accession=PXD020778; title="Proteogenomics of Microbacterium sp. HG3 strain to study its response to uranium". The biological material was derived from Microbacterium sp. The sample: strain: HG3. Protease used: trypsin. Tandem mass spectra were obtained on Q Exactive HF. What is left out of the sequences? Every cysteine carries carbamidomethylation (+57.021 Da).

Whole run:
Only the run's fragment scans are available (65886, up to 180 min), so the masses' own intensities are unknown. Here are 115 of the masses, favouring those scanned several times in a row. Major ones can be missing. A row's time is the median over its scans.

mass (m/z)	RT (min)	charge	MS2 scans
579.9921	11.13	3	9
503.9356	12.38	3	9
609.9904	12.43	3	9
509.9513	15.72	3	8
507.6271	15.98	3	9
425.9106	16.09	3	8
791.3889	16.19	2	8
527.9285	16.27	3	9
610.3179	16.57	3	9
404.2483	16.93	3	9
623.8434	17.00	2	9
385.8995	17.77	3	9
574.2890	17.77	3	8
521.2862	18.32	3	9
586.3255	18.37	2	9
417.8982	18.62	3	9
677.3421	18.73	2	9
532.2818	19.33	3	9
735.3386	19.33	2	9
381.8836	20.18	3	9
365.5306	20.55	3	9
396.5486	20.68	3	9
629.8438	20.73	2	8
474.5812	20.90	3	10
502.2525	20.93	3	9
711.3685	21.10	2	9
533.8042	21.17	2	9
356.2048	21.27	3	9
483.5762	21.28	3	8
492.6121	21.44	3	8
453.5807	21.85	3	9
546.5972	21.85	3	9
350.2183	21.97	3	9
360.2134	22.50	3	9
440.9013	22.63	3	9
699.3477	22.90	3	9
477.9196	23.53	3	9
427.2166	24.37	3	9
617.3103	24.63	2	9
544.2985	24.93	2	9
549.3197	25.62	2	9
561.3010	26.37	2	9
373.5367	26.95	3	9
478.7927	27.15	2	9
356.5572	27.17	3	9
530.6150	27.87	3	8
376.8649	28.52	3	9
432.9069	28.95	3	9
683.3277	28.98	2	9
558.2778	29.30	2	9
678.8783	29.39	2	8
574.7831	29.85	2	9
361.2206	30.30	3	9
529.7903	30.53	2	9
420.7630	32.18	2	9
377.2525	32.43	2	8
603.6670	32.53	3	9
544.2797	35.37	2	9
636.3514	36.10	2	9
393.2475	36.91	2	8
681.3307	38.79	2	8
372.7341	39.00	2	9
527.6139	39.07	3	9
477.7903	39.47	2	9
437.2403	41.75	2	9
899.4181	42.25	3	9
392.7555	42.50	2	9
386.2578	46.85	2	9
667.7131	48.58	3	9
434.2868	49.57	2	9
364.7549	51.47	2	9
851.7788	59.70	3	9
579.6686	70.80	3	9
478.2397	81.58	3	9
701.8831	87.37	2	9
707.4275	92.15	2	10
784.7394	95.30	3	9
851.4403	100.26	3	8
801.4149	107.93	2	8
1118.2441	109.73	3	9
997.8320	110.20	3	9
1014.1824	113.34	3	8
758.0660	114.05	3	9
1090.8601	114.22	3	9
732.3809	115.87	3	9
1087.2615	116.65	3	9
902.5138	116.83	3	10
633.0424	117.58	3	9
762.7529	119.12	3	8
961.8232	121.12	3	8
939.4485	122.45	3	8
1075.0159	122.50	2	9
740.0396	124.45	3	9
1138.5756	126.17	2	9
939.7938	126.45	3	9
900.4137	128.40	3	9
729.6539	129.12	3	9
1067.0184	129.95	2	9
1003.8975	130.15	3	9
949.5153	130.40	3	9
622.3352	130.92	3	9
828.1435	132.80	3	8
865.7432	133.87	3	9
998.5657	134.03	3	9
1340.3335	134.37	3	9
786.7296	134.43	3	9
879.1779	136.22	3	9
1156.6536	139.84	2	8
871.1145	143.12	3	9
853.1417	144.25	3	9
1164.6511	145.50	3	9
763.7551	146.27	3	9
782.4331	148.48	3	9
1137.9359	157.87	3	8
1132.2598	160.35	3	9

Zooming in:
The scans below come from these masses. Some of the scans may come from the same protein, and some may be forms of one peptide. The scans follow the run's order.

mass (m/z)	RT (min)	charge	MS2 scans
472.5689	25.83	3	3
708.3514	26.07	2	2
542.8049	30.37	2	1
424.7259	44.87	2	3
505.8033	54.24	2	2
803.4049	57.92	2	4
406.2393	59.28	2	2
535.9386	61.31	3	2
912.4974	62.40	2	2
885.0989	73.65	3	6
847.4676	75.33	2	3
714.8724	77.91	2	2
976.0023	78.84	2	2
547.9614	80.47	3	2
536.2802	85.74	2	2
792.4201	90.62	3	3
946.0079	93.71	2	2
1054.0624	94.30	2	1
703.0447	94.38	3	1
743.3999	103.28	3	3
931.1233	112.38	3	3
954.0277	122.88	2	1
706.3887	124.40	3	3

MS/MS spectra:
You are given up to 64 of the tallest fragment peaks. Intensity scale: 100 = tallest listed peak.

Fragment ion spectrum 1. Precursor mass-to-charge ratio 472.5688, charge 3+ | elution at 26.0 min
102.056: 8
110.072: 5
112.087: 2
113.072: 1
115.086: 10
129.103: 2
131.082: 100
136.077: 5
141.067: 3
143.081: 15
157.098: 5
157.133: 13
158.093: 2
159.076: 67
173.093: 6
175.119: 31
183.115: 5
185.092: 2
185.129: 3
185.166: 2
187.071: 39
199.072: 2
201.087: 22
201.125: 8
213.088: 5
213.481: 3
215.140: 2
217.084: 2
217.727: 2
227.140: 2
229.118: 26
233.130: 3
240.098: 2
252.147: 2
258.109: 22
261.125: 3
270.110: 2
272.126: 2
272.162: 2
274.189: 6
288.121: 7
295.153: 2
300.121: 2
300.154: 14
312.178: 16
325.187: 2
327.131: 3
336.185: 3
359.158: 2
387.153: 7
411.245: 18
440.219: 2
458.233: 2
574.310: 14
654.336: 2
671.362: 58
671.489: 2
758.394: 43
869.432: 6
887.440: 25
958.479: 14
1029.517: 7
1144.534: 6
Shortlist:
1. SAIDAAESPYVHR (confidence 99%)
Peak assignments:
102.056  immonium E
110.072  immonium H
112.087  immonium R-NH3
115.086  internal-AA-CO
131.082  a2+
136.077  immonium Y
141.067  b2-H2O+
143.081  internal-AA
157.098  internal-SP-CO
157.133  internal-AI-CO
158.093  y1-NH3+
159.076  b2+
173.093  internal-AE-CO
175.119  y1+
185.092  internal-SP
185.129  internal-AI
187.071  internal-DA
199.072  internal-ES-H2O
201.087  internal-AE
201.125  internal-ID-CO
217.084  internal-ES
229.118  internal-ID
233.130  internal-PY-CO
258.109  internal-DAA
261.125  internal-PY
270.110  internal-AES-H2O
272.126  internal-AAE
272.162  b3+
288.121  internal-AES
295.153  y2-NH3+
300.154  internal-AID
312.178  y2+
336.185  y5++
359.158  internal-AAES
387.153  internal-DAAE
411.245  y3+
440.219  b5-H2O+
574.310  y4+
654.336  y5-NH3+
671.362  y5+
758.394  y6+
869.432  y7-H2O+
887.440  y7+
958.479  y8+
1029.517  y9+
1144.534  y10+

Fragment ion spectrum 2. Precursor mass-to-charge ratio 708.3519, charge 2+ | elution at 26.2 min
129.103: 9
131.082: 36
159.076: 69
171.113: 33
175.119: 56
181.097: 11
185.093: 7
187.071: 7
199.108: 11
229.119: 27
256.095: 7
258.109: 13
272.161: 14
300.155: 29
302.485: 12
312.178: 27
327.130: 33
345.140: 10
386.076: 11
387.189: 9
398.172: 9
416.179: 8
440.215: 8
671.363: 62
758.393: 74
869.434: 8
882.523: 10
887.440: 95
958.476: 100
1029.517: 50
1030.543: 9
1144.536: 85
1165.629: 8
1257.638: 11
The same neutral mass as scan 1, at another charge and at about the same time. Shared peaks include scan 1's y1+, y2+, y5+, y6+, y7+, y8+, y9+ and y10+.
Shortlist:
1. SAIDAAESPYVHR (confidence 99%)
Peak assignments:
131.082  a2+
159.076  b2+
175.119  y1+
185.093  internal-SP
187.071  internal-DA
229.119  internal-ID
258.109  internal-DAA
272.161  b3+
300.155  internal-AID
312.178  y2+
387.189  b4+
440.215  b5-H2O+
671.363  y5+
758.393  y6+
869.434  y7-H2O+
887.440  y7+
958.476  y8+
1029.517  y9+
1144.536  y10+
1257.638  y11+

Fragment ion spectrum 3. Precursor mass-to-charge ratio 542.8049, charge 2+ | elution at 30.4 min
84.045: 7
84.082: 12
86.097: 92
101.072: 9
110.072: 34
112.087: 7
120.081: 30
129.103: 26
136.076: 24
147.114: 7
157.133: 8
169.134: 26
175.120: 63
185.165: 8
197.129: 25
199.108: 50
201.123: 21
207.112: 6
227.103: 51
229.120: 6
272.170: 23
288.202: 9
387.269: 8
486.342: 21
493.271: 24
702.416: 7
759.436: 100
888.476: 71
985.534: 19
Shortlist:
1. VPEGTDVVIR (confidence 99%)
Source protein: Ribonuclease P protein component (rnpA, A0ACD4B6C7, Microbacterium maritypicum)
Peak assignments:
84.045  immonium E-H2O
86.097  immonium L/I
112.087  immonium R-NH3
169.134  a2+
175.120  y1+
197.129  b2+
199.108  internal-PE-CO
227.103  internal-PE
288.202  y2+
387.269  y3+
486.342  y4+
493.271  y9++
702.416  y6+
759.436  y7+
888.476  y8+
985.534  y9+

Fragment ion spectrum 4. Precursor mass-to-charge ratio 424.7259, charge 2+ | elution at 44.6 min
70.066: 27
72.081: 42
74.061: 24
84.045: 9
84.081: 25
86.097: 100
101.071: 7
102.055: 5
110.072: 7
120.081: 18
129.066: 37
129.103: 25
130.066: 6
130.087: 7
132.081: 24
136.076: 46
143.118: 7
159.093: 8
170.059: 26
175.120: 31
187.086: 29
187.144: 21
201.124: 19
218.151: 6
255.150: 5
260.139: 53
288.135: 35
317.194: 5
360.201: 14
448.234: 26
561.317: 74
Shortlist:
1. TWLMAAR (confidence 98%)
Source protein: Uncharacterized protein (NMQ05_16915, A0ACD4B509, Microbacterium maritypicum)
Peak assignments:
74.061  a1+
86.097  immonium L/I
159.093  immonium W
175.120  y1+
260.139  a2+
288.135  b2+
317.194  y3+
448.234  y4+
561.317  y5+

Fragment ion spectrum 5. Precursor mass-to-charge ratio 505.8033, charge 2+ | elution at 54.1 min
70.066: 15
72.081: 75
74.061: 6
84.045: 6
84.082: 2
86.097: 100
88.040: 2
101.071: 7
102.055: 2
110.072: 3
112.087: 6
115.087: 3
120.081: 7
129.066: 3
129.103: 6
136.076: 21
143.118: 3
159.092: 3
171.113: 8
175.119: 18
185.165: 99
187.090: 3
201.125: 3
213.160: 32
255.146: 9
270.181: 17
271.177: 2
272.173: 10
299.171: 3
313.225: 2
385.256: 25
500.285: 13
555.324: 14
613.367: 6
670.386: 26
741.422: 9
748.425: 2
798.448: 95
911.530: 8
Shortlist:
1. VLGAGIDLPR (confidence 99%)
Source protein: Cysteine desulfurase (PWF71_03340, A0AAJ5VCG9, Microbacterium maritypicum)
Peak assignments:
70.066  immonium P
72.081  immonium V
86.097  immonium L/I
88.040  immonium D
101.071  internal-GA-CO
112.087  immonium R-NH3
129.066  internal-GA
143.118  internal-LG-CO
171.113  internal-LG
175.119  y1+
185.165  a2+
213.160  b2+
255.146  y2-NH3+
270.181  b3+
272.173  y2+
299.171  internal-LGAG
385.256  y3+
500.285  y4+
613.367  y5+
670.386  y6+
741.422  y7+
798.448  y8+
911.530  y9+

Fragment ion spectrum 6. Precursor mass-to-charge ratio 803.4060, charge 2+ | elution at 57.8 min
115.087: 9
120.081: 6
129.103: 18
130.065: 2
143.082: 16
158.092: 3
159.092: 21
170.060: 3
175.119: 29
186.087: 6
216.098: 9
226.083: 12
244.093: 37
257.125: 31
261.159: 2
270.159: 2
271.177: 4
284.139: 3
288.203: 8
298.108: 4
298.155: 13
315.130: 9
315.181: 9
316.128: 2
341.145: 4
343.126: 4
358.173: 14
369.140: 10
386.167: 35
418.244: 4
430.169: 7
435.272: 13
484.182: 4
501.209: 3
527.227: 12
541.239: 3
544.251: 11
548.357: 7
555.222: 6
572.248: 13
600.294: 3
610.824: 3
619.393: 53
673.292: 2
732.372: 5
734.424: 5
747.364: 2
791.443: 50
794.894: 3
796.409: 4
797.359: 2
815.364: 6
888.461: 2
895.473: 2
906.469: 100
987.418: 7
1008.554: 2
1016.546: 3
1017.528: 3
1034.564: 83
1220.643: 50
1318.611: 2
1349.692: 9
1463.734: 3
Shortlist:
1. AANEWKDGDALFLR (confidence 99%)
Source protein: Single-stranded DNA-binding protein (NMQ05_17920, A0ACD4B6E4, Microbacterium maritypicum)
Peak assignments:
115.087  a2+
120.081  immonium F
143.082  b2+
158.092  y1-NH3+
159.092  immonium W
175.119  y1+
186.087  internal-AN
216.098  internal-NE-CO
226.083  internal-NE-H2O
244.093  internal-NE
257.125  b3+
261.159  internal-LF
271.177  y2-NH3+
288.203  y2+
315.130  internal-ANE
315.181  internal-WK
316.128  internal-EW
358.173  a4+
369.140  b4-NH3+
386.167  b4+
418.244  y3-NH3+
435.272  y3+
501.209  internal-ANEW
544.251  a5+
548.357  y4+
555.222  b5-NH3+
572.248  b5+
610.824  y10++
619.393  y5+
732.372  y12++
734.424  y6+
791.443  y7+
794.894  p-NH3++
797.359  b7-H2O+
815.364  b7+
888.461  y8-H2O+
906.469  y8+
987.418  b9+
1016.546  y9-H2O+
1034.564  y9+
1220.643  y10+
1318.611  b12+
1349.692  y11+
1463.734  y12+

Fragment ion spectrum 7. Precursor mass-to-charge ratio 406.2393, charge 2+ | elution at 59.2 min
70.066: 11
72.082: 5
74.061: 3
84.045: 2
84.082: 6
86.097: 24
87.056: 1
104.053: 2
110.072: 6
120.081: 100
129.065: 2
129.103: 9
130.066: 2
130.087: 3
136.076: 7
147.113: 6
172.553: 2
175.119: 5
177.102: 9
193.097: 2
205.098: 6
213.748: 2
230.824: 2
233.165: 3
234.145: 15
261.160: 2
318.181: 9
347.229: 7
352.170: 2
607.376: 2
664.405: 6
Shortlist:
1. FGFIISK (confidence 99%)
Source protein: Ribonuclease P protein component (rnpA, A0ACD4B6C7, Microbacterium maritypicum)
Peak assignments:
84.082  immonium K-NH3
86.097  immonium L/I
120.081  immonium F
129.103  y1-H2O+
130.087  y1-NH3+
147.113  y1+
177.102  a2+
205.098  b2+
233.165  internal-FI-CO
234.145  y2+
261.160  internal-FI
318.181  internal-GFI
347.229  y3+
352.170  b3+
607.376  y5+
664.405  y6+

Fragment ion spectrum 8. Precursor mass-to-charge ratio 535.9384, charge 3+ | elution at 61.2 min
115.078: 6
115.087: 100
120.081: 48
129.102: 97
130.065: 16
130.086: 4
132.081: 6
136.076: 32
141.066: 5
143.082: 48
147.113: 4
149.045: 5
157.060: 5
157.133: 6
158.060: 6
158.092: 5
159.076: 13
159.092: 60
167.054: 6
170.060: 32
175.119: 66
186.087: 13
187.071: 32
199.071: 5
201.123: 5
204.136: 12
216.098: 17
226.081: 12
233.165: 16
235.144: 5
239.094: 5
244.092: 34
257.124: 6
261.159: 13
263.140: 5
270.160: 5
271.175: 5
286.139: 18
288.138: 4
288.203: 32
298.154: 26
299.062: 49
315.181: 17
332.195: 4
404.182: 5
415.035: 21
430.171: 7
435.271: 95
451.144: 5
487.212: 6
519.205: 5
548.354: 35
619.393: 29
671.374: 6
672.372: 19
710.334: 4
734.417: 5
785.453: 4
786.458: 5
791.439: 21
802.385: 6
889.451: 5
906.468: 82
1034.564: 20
The same neutral mass as scan 6, in a different charge state, but 3 min later. Recurring here: scan 6's y2+, y3+, y4+, y5+, y6+, y7+, y8+ and y9+.
Shortlist:
1. AANEWKDGDALFLR (confidence 99%)
Source protein: Single-stranded DNA-binding protein (NMQ05_17920, A0ACD4B6E4, Microbacterium maritypicum)
Peak assignments:
115.087  a2+
120.081  immonium F
143.082  b2+
158.092  y1-NH3+
159.076  internal-DA-CO
159.092  immonium W
175.119  y1+
186.087  internal-AN
187.071  internal-DA
216.098  internal-NE-CO
226.081  internal-NE-H2O
233.165  internal-LF-CO
244.092  internal-NE
257.124  b3+
261.159  internal-LF
271.175  y2-NH3+
288.203  y2+
315.181  internal-WK
332.195  internal-ALF
430.171  internal-NEW
435.271  y3+
548.354  y4+
619.393  y5+
734.417  y6+
791.439  y7+
906.468  y8+
1034.564  y9+

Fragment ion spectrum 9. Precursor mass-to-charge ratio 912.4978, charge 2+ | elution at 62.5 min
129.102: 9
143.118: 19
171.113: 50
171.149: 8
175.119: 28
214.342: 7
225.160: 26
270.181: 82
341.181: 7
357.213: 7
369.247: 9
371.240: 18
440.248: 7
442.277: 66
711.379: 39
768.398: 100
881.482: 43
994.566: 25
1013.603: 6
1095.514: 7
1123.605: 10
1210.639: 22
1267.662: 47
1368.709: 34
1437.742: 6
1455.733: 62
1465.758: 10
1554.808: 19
Shortlist:
1. VAVVSTGSELLGPGDAPVR (confidence 99%)
Peak assignments:
143.118  a2+
171.113  b2+
175.119  y1+
270.181  b3+
357.213  internal-AVVS
369.247  b4+
371.240  y3+
442.277  y4+
711.379  y7+
768.398  y8+
881.482  y9+
994.566  y10+
1123.605  y11+
1210.639  y12+
1267.662  y13+
1368.709  y14+
1437.742  y15-H2O+
1455.733  y15+
1554.808  y16+

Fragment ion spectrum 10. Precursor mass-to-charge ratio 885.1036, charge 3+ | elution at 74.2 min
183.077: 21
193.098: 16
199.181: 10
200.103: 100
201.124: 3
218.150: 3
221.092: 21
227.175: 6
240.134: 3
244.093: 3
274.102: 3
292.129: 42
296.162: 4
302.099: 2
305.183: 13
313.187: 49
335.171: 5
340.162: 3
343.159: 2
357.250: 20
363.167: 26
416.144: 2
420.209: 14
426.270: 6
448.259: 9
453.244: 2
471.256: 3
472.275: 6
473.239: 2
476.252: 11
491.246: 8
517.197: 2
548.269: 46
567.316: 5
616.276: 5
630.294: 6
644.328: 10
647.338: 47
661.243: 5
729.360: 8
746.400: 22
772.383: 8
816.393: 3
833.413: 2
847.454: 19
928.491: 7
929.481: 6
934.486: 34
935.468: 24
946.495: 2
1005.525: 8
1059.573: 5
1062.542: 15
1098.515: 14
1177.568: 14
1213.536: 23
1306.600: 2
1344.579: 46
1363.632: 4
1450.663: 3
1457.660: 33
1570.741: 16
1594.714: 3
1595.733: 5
Shortlist:
1. GYAAIGNVSIIGSSGEDGASTVVGADSAK (confidence 99%)
Peak assignments:
193.098  a2+
199.181  internal-II-CO
201.124  y2-NH3+
218.150  y2+
221.092  b2+
227.175  internal-II
244.093  internal-DGA
274.102  internal-SGE
292.129  b3+
302.099  internal-GED
305.183  y3+
335.171  a4+
343.159  internal-VGAD
363.167  b4+
420.209  y4+
473.239  y5-H2O+
476.252  b5+
491.246  y5+
548.269  y6+
630.294  b7-NH3+
647.338  y7+
729.360  b8-NH3+
746.400  y8+
816.393  b9-NH3+
833.413  b9+
847.454  y9+
928.491  b10-H2O+
929.481  b10-NH3+
934.486  y10+
946.495  b10+
1005.525  y11+
1059.573  b11+
1062.542  y12+
1177.568  y13+
1306.600  y14+
1363.632  y15+
1450.663  y16+
1594.714  y18+
Looks chimeric with: AQIIMDYYQGDDPLK (2+, m/z 885.43): b2+ 200.103, b3+ 313.187, y3+ 357.250, b4+ 426.270, y4+ 472.275, y6+ 644.328, y7+ 772.383, y9+ 1098.515, y10+ 1213.536, y11+ 1344.579, y12+ 1457.660, y13+ 1570.741

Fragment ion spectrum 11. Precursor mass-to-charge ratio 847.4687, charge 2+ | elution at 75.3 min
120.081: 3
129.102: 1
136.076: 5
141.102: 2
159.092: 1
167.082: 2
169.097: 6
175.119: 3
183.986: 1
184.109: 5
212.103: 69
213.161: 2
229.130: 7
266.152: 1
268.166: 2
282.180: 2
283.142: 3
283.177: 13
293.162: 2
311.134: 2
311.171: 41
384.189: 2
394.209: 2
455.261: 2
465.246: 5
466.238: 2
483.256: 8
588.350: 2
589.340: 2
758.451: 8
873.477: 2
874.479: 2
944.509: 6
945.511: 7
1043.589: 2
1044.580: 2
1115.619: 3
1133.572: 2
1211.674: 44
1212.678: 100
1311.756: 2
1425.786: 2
Shortlist:
1. TAPNVPAVADAVTALQR (confidence 99%)
Peak assignments:
175.119  y1+
268.166  internal-VPA
283.142  internal-APN
311.171  internal-PNV
384.189  b4+
455.261  a5+
465.246  b5-H2O+
483.256  b5+
588.350  y5+
758.451  y7+
873.477  y8+
944.509  y9+
945.511  y9+ isotope
1043.589  y10+
1211.674  y12+

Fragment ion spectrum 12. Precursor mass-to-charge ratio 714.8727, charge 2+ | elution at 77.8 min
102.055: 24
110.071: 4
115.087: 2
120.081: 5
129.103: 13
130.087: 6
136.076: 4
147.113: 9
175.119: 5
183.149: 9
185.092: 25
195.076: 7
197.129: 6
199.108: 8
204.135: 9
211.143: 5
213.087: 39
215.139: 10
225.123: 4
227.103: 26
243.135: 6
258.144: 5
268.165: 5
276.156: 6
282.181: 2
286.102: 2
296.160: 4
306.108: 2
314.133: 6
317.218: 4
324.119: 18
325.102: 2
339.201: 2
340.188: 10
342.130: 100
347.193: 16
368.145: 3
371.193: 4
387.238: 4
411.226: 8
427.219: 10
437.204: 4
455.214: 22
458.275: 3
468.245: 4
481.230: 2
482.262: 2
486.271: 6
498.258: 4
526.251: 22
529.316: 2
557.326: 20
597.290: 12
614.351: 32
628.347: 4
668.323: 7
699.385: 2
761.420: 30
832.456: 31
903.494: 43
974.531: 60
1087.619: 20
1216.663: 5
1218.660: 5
Shortlist:
1. DPELAAAFGPIAEK (confidence 99%)
Peak assignments:
102.055  immonium E
120.081  immonium F
129.103  y1-H2O+
130.087  y1-NH3+
147.113  y1+
183.149  internal-PI-CO
185.092  a2+
195.076  b2-H2O+
199.108  internal-PE-CO
211.143  internal-PI
213.087  b2+
215.139  internal-EL-CO
225.123  internal-EL-H2O
227.103  internal-PE
243.135  internal-EL
258.144  y2-H2O+
268.165  internal-GPI
276.156  y2+
282.181  internal-PIA
314.133  a3+
324.119  b3-H2O+
339.201  internal-GPIA
340.188  internal-PEL
342.130  b3+
347.193  y3+
411.226  internal-PELA
427.219  a4+
437.204  b4-H2O+
455.214  b4+
482.262  internal-PELAA
498.258  a5+
526.251  b5+
557.326  y5+
597.290  b6+
614.351  y6+
668.323  b7+
761.420  y7+
832.456  y8+
903.494  y9+
974.531  y10+
1087.619  y11+
1216.663  y12+

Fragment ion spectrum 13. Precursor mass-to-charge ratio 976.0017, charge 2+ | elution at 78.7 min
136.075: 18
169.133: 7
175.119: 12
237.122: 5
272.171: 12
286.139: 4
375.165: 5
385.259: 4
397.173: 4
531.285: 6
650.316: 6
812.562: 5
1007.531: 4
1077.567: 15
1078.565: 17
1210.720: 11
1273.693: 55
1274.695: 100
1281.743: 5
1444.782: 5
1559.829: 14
Shortlist:
1. YTQN(deam)GLPVANFTIASTPR (confidence 50%)
2. YTQNGLPVAN(deam)FTIASTPR (confidence 30%)
Source protein: Single-stranded DNA-binding protein (NMQ05_17920, A0ACD4B6E4, Microbacterium maritypicum), if the peptide is right
Peak assignments (best match):
136.075  immonium Y
175.119  y1+
237.122  a2+
272.171  y2+
286.139  internal-N(deam)GL
375.165  b3-H2O+
531.285  y5+
1077.567  y10+
1078.565  y10+ isotope
1273.693  y12+

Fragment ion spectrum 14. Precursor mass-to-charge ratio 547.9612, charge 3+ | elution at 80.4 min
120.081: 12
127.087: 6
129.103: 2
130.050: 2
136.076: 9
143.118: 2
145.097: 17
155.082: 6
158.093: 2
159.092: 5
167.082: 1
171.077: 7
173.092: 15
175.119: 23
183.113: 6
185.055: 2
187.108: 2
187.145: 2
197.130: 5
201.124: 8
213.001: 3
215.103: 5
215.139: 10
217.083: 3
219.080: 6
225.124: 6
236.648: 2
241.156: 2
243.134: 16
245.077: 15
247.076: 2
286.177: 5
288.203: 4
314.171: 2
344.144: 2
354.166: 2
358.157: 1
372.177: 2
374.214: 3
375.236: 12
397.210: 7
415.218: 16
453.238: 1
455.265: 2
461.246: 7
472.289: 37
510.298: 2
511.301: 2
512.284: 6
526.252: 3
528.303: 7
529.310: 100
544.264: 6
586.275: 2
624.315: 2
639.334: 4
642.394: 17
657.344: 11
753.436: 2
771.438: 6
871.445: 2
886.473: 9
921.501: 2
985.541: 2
Shortlist:
1. TAIELEVDEIGPSLR (confidence 99%)
Source protein: Single-stranded DNA-binding protein (NMQ05_17920, A0ACD4B6E4, Microbacterium maritypicum)
Peak assignments:
145.097  a2+
155.082  b2-H2O+
158.093  y1-NH3+
173.092  b2+
175.119  y1+
183.113  internal-SL-H2O
187.108  internal-VD-CO
201.124  internal-SL
215.103  internal-VD
215.139  internal-IE-CO
217.083  internal-DE-CO
225.124  internal-IE-H2O
236.648  y4++
243.134  internal-IE
245.077  internal-DE
286.177  b3+
288.203  y2+
314.171  internal-AIE
344.144  internal-EVD
354.166  internal-ELE-H2O
372.177  internal-ELE
375.236  y3+
397.210  b4-H2O+
415.218  b4+
455.265  y4-NH3+
472.289  y4+
510.298  b5-H2O+
511.301  y5-H2O+
512.284  y5-NH3+
528.303  b5+
529.310  y5+
639.334  b6-H2O+
642.394  y6+
657.344  b6+
771.438  y7+
871.445  b8+
886.473  y8+
985.541  y9+

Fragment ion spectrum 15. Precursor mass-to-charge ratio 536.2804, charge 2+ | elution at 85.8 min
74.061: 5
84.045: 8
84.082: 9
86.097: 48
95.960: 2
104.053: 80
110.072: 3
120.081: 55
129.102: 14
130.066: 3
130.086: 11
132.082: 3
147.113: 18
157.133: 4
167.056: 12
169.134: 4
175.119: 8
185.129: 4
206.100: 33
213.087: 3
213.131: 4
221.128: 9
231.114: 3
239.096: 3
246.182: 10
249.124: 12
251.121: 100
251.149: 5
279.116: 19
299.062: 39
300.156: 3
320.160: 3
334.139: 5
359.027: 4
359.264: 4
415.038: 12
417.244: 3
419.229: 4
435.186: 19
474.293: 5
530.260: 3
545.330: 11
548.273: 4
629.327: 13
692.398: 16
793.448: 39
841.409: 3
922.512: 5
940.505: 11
Shortlist:
1. MFTFADIVK (confidence 99%)
Source protein: Flagellar motor switch protein FliG (fliG, A0AAD3ZYK3, Microbacterium maritypicum)
Peak assignments:
74.061  immonium T
84.082  immonium K-NH3
86.097  immonium L/I
104.053  immonium M
120.081  immonium F
129.102  y1-H2O+
130.086  y1-NH3+
147.113  y1+
221.128  internal-FT-CO
231.114  internal-FT-H2O
246.182  y2+
249.124  internal-FT
251.121  a2+
279.116  b2+
300.156  internal-ADI
320.160  internal-TFA
334.139  internal-FAD
359.264  y3+
435.186  internal-TFAD
474.293  y4+
545.330  y5+
692.398  y6+
793.448  y7+
922.512  y8-H2O+
940.505  y8+

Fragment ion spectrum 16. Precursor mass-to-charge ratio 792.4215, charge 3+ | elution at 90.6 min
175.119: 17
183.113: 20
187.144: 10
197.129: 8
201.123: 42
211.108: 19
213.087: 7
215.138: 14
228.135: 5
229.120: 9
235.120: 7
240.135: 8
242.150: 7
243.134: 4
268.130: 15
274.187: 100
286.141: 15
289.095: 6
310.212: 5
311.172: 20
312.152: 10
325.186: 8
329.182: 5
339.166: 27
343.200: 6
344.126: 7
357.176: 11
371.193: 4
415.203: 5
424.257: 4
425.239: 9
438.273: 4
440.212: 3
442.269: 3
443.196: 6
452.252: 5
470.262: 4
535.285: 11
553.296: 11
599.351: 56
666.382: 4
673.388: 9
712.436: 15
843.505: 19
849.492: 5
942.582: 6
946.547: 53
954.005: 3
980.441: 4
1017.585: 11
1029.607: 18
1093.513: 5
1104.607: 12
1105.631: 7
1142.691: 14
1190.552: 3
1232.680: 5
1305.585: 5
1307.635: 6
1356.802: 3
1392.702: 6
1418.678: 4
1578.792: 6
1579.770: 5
Shortlist:
1. EVGALTLLDACQSAPHLPLDVR (confidence 99%)
Source protein: Cysteine desulfurase (PWF71_03340, A0AAJ5VCG9, Microbacterium maritypicum)
Peak assignments:
175.119  y1+
187.144  internal-LT-CO
197.129  internal-LT-H2O
201.123  a2+
211.108  b2-H2O+
215.138  internal-LT
228.135  internal-VGA
229.120  b2+
235.120  internal-PH
242.150  internal-GAL
268.130  b3-H2O+
274.187  y2+
286.141  b3+
289.095  internal-CQ
329.182  a4+
339.166  b4-H2O+
343.200  internal-GALT
357.176  b4+
425.239  internal-PLDV
442.269  a5+
452.252  b5-H2O+
470.262  b5+
553.296  b6-H2O+
599.351  y5+
666.382  b7-H2O+
712.436  y6+
849.492  y7+
946.547  y8+
1017.585  y9+
1104.607  y10+
1232.680  y11+
1392.702  y12+
Looks chimeric with: MPDVLSVGLGGGTIIR (2+, m/z 792.94): b3+ 344.126, b4+ 443.196, y9+ 843.505, y11+ 1029.607, y12+ 1142.691

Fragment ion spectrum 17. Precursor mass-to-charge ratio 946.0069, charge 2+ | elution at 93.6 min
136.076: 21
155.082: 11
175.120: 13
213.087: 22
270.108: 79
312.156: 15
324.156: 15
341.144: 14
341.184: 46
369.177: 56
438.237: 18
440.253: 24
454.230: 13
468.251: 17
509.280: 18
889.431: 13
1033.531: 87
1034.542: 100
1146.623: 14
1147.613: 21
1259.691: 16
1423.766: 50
Shortlist: not identified

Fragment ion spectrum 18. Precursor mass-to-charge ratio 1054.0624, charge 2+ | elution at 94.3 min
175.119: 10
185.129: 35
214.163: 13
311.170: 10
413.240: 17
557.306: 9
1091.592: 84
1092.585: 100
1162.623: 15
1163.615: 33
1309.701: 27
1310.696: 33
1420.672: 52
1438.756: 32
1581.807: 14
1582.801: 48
Shortlist:
1. AIIDLGSGAFAPGQTYVALSR (confidence 90%)
Source protein: AAA family ATPase (F6W70_00530, A0AAD3X3S8, Microbacterium maritypicum)
Peak assignments:
175.119  y1+
185.129  b2+
413.240  b4+
1091.592  y10+
1162.623  y11+
1309.701  y12+
1310.696  y12+ isotope
1581.807  y16+

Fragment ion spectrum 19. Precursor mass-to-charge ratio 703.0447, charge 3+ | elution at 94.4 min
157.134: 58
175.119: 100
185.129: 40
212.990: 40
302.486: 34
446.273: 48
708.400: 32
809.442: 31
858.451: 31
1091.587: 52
The same neutral mass as scan 18, at another charge and at about the same time. The peaks in common include scan 18's b2+, y1+ and y10+.
Shortlist:
1. AIIDLGSGAFAPGQTYVALSR (confidence 90%)
Source protein: AAA family ATPase (F6W70_00530, A0AAD3X3S8, Microbacterium maritypicum)
Peak assignments:
157.134  a2+
175.119  y1+
185.129  b2+
446.273  y4+
708.400  y6+
1091.587  y10+

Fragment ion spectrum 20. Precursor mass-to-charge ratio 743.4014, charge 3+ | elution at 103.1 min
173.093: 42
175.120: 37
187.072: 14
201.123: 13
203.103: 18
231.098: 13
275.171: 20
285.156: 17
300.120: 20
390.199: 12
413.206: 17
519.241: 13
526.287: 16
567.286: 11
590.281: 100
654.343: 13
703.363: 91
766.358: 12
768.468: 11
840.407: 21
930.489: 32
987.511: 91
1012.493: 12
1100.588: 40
Shortlist: no reliable match

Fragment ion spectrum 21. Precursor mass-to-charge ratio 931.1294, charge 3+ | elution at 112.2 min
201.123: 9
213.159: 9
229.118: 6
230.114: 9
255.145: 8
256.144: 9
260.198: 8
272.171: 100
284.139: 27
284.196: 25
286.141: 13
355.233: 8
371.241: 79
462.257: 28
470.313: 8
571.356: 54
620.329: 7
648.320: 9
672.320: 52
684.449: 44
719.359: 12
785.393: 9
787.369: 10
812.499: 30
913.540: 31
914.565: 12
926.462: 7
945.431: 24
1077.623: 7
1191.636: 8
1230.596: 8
Shortlist:
1. GTTPWLAESLEWNDDYTQLTVVPR (confidence 90%)
Peak assignments:
201.123  internal-SL
230.114  internal-TQ
255.145  y2-NH3+
256.144  internal-PW-CO
272.171  y2+
284.139  internal-PW
371.241  y3+
470.313  y4+
571.356  y5+
812.499  y7+
913.540  y8+
1191.636  y10+

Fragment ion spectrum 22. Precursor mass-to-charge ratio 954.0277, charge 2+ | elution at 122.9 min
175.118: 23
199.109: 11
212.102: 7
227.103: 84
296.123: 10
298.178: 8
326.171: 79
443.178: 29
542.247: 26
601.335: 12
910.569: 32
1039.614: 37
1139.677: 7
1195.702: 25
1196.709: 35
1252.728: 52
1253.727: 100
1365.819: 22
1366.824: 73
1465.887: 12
Shortlist:
1. DTPEVLGGVEPLVEIIAR (confidence 90%)
Source protein: Flagellar motor switch protein FliG (fliG, A0AAD3ZYK3, Microbacterium maritypicum)
Peak assignments:
175.118  y1+
296.123  b3-H2O+
326.171  internal-PEV
443.178  b4+
542.247  b5+
910.569  y8+
1039.614  y9+
1195.702  y11+
1196.709  y11+ isotope
1252.728  y12+
1365.819  y13+

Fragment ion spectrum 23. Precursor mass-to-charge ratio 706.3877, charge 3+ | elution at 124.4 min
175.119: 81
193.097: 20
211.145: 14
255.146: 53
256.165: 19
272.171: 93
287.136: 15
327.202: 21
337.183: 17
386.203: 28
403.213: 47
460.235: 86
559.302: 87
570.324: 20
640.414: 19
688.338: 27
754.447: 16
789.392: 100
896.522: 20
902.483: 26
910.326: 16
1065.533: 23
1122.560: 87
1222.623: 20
Shortlist:
1. VSQAIALAAAVGYLTEVGMPR (confidence 99%)
Source protein: Cysteine desulfurase (PWF71_03340, A0AAJ5VCG9, Microbacterium maritypicum)
Peak assignments:
175.119  y1+
255.146  y2-NH3+
256.165  internal-AIA
272.171  y2+
287.136  internal-SQA
327.202  internal-ALAA
386.203  b4+
403.213  y3+
460.235  y4+
559.302  y5+
570.324  b6+
688.338  y6+
754.447  b8+
789.392  y7+
896.522  b10+
902.483  y8+
1065.533  y9+
1122.560  y10+

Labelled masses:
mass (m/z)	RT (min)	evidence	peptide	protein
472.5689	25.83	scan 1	SAIDAAESPYVHR	-
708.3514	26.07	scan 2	SAIDAAESPYVHR	-
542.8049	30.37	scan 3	VPEGTDVVIR	rnpA
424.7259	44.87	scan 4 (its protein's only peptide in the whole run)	TWLMAAR	Uncharacterized protein (A0ACD4B509) (rests on one peptide)
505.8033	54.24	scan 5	VLGAGIDLPR	Cysteine desulfurase (A0AAJ5VCG9)
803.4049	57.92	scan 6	AANEWKDGDALFLR	Single-stranded DNA-binding protein (A0ACD4B6E4)
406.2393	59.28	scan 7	FGFIISK	rnpA
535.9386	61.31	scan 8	AANEWKDGDALFLR	Single-stranded DNA-binding protein (A0ACD4B6E4)
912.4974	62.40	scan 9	VAVVSTGSELLGPGDAPVR	-
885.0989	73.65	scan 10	GYAAIGNVSIIGSSGEDGASTVVGADSAK	-
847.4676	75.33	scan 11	TAPNVPAVADAVTALQR	-
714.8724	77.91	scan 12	DPELAAAFGPIAEK	-
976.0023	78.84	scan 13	YTQN(deam)GLPVANFTIASTPR (uncertain)	Single-stranded DNA-binding protein (A0ACD4B6E4), if the peptide is right
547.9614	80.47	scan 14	TAIELEVDEIGPSLR	Single-stranded DNA-binding protein (A0ACD4B6E4)
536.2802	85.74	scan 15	MFTFADIVK	fliG
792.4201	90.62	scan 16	EVGALTLLDACQSAPHLPLDVR	Cysteine desulfurase (A0AAJ5VCG9)
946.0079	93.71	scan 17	no label	-
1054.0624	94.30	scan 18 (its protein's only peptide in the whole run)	AIIDLGSGAFAPGQTYVALSR	AAA family ATPase (A0AAD3X3S8) (rests on one peptide)
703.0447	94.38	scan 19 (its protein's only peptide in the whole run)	AIIDLGSGAFAPGQTYVALSR	AAA family ATPase (A0AAD3X3S8) (rests on one peptide)
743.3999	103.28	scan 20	no label	-
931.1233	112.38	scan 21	GTTPWLAESLEWNDDYTQLTVVPR	-
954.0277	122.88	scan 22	DTPEVLGGVEPLVEIIAR	fliG
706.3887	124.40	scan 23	VSQAIALAAAVGYLTEVGMPR	Cysteine desulfurase (A0AAJ5VCG9)

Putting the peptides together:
- Scans 3 and 7: 2 peptides of Ribonuclease P protein component (rnpA, A0ACD4B6C7, Microbacterium maritypicum). These scans cover residues 44-50 and 76-85 of its 118 residues.
- Scans 5, 16 and 23: 3 peptides of Cysteine desulfurase (PWF71_03340, A0AAJ5VCG9, Microbacterium maritypicum). These scans cover residues 216-237, 304-324 and 348-357 of its 435 residues.
- Scans 6, 8 and 14: 2 peptides of Single-stranded DNA-binding protein (NMQ05_17920, A0ACD4B6E4, Microbacterium maritypicum). These scans cover residues 43-56 and 97-111 of its 171 residues. Scan 13 may belong here too.
- Scans 15 and 22: 2 peptides of Flagellar motor switch protein FliG (fliG, A0AAD3ZYK3, Microbacterium maritypicum). These scans cover residues 189-206 and 234-242 of its 334 residues.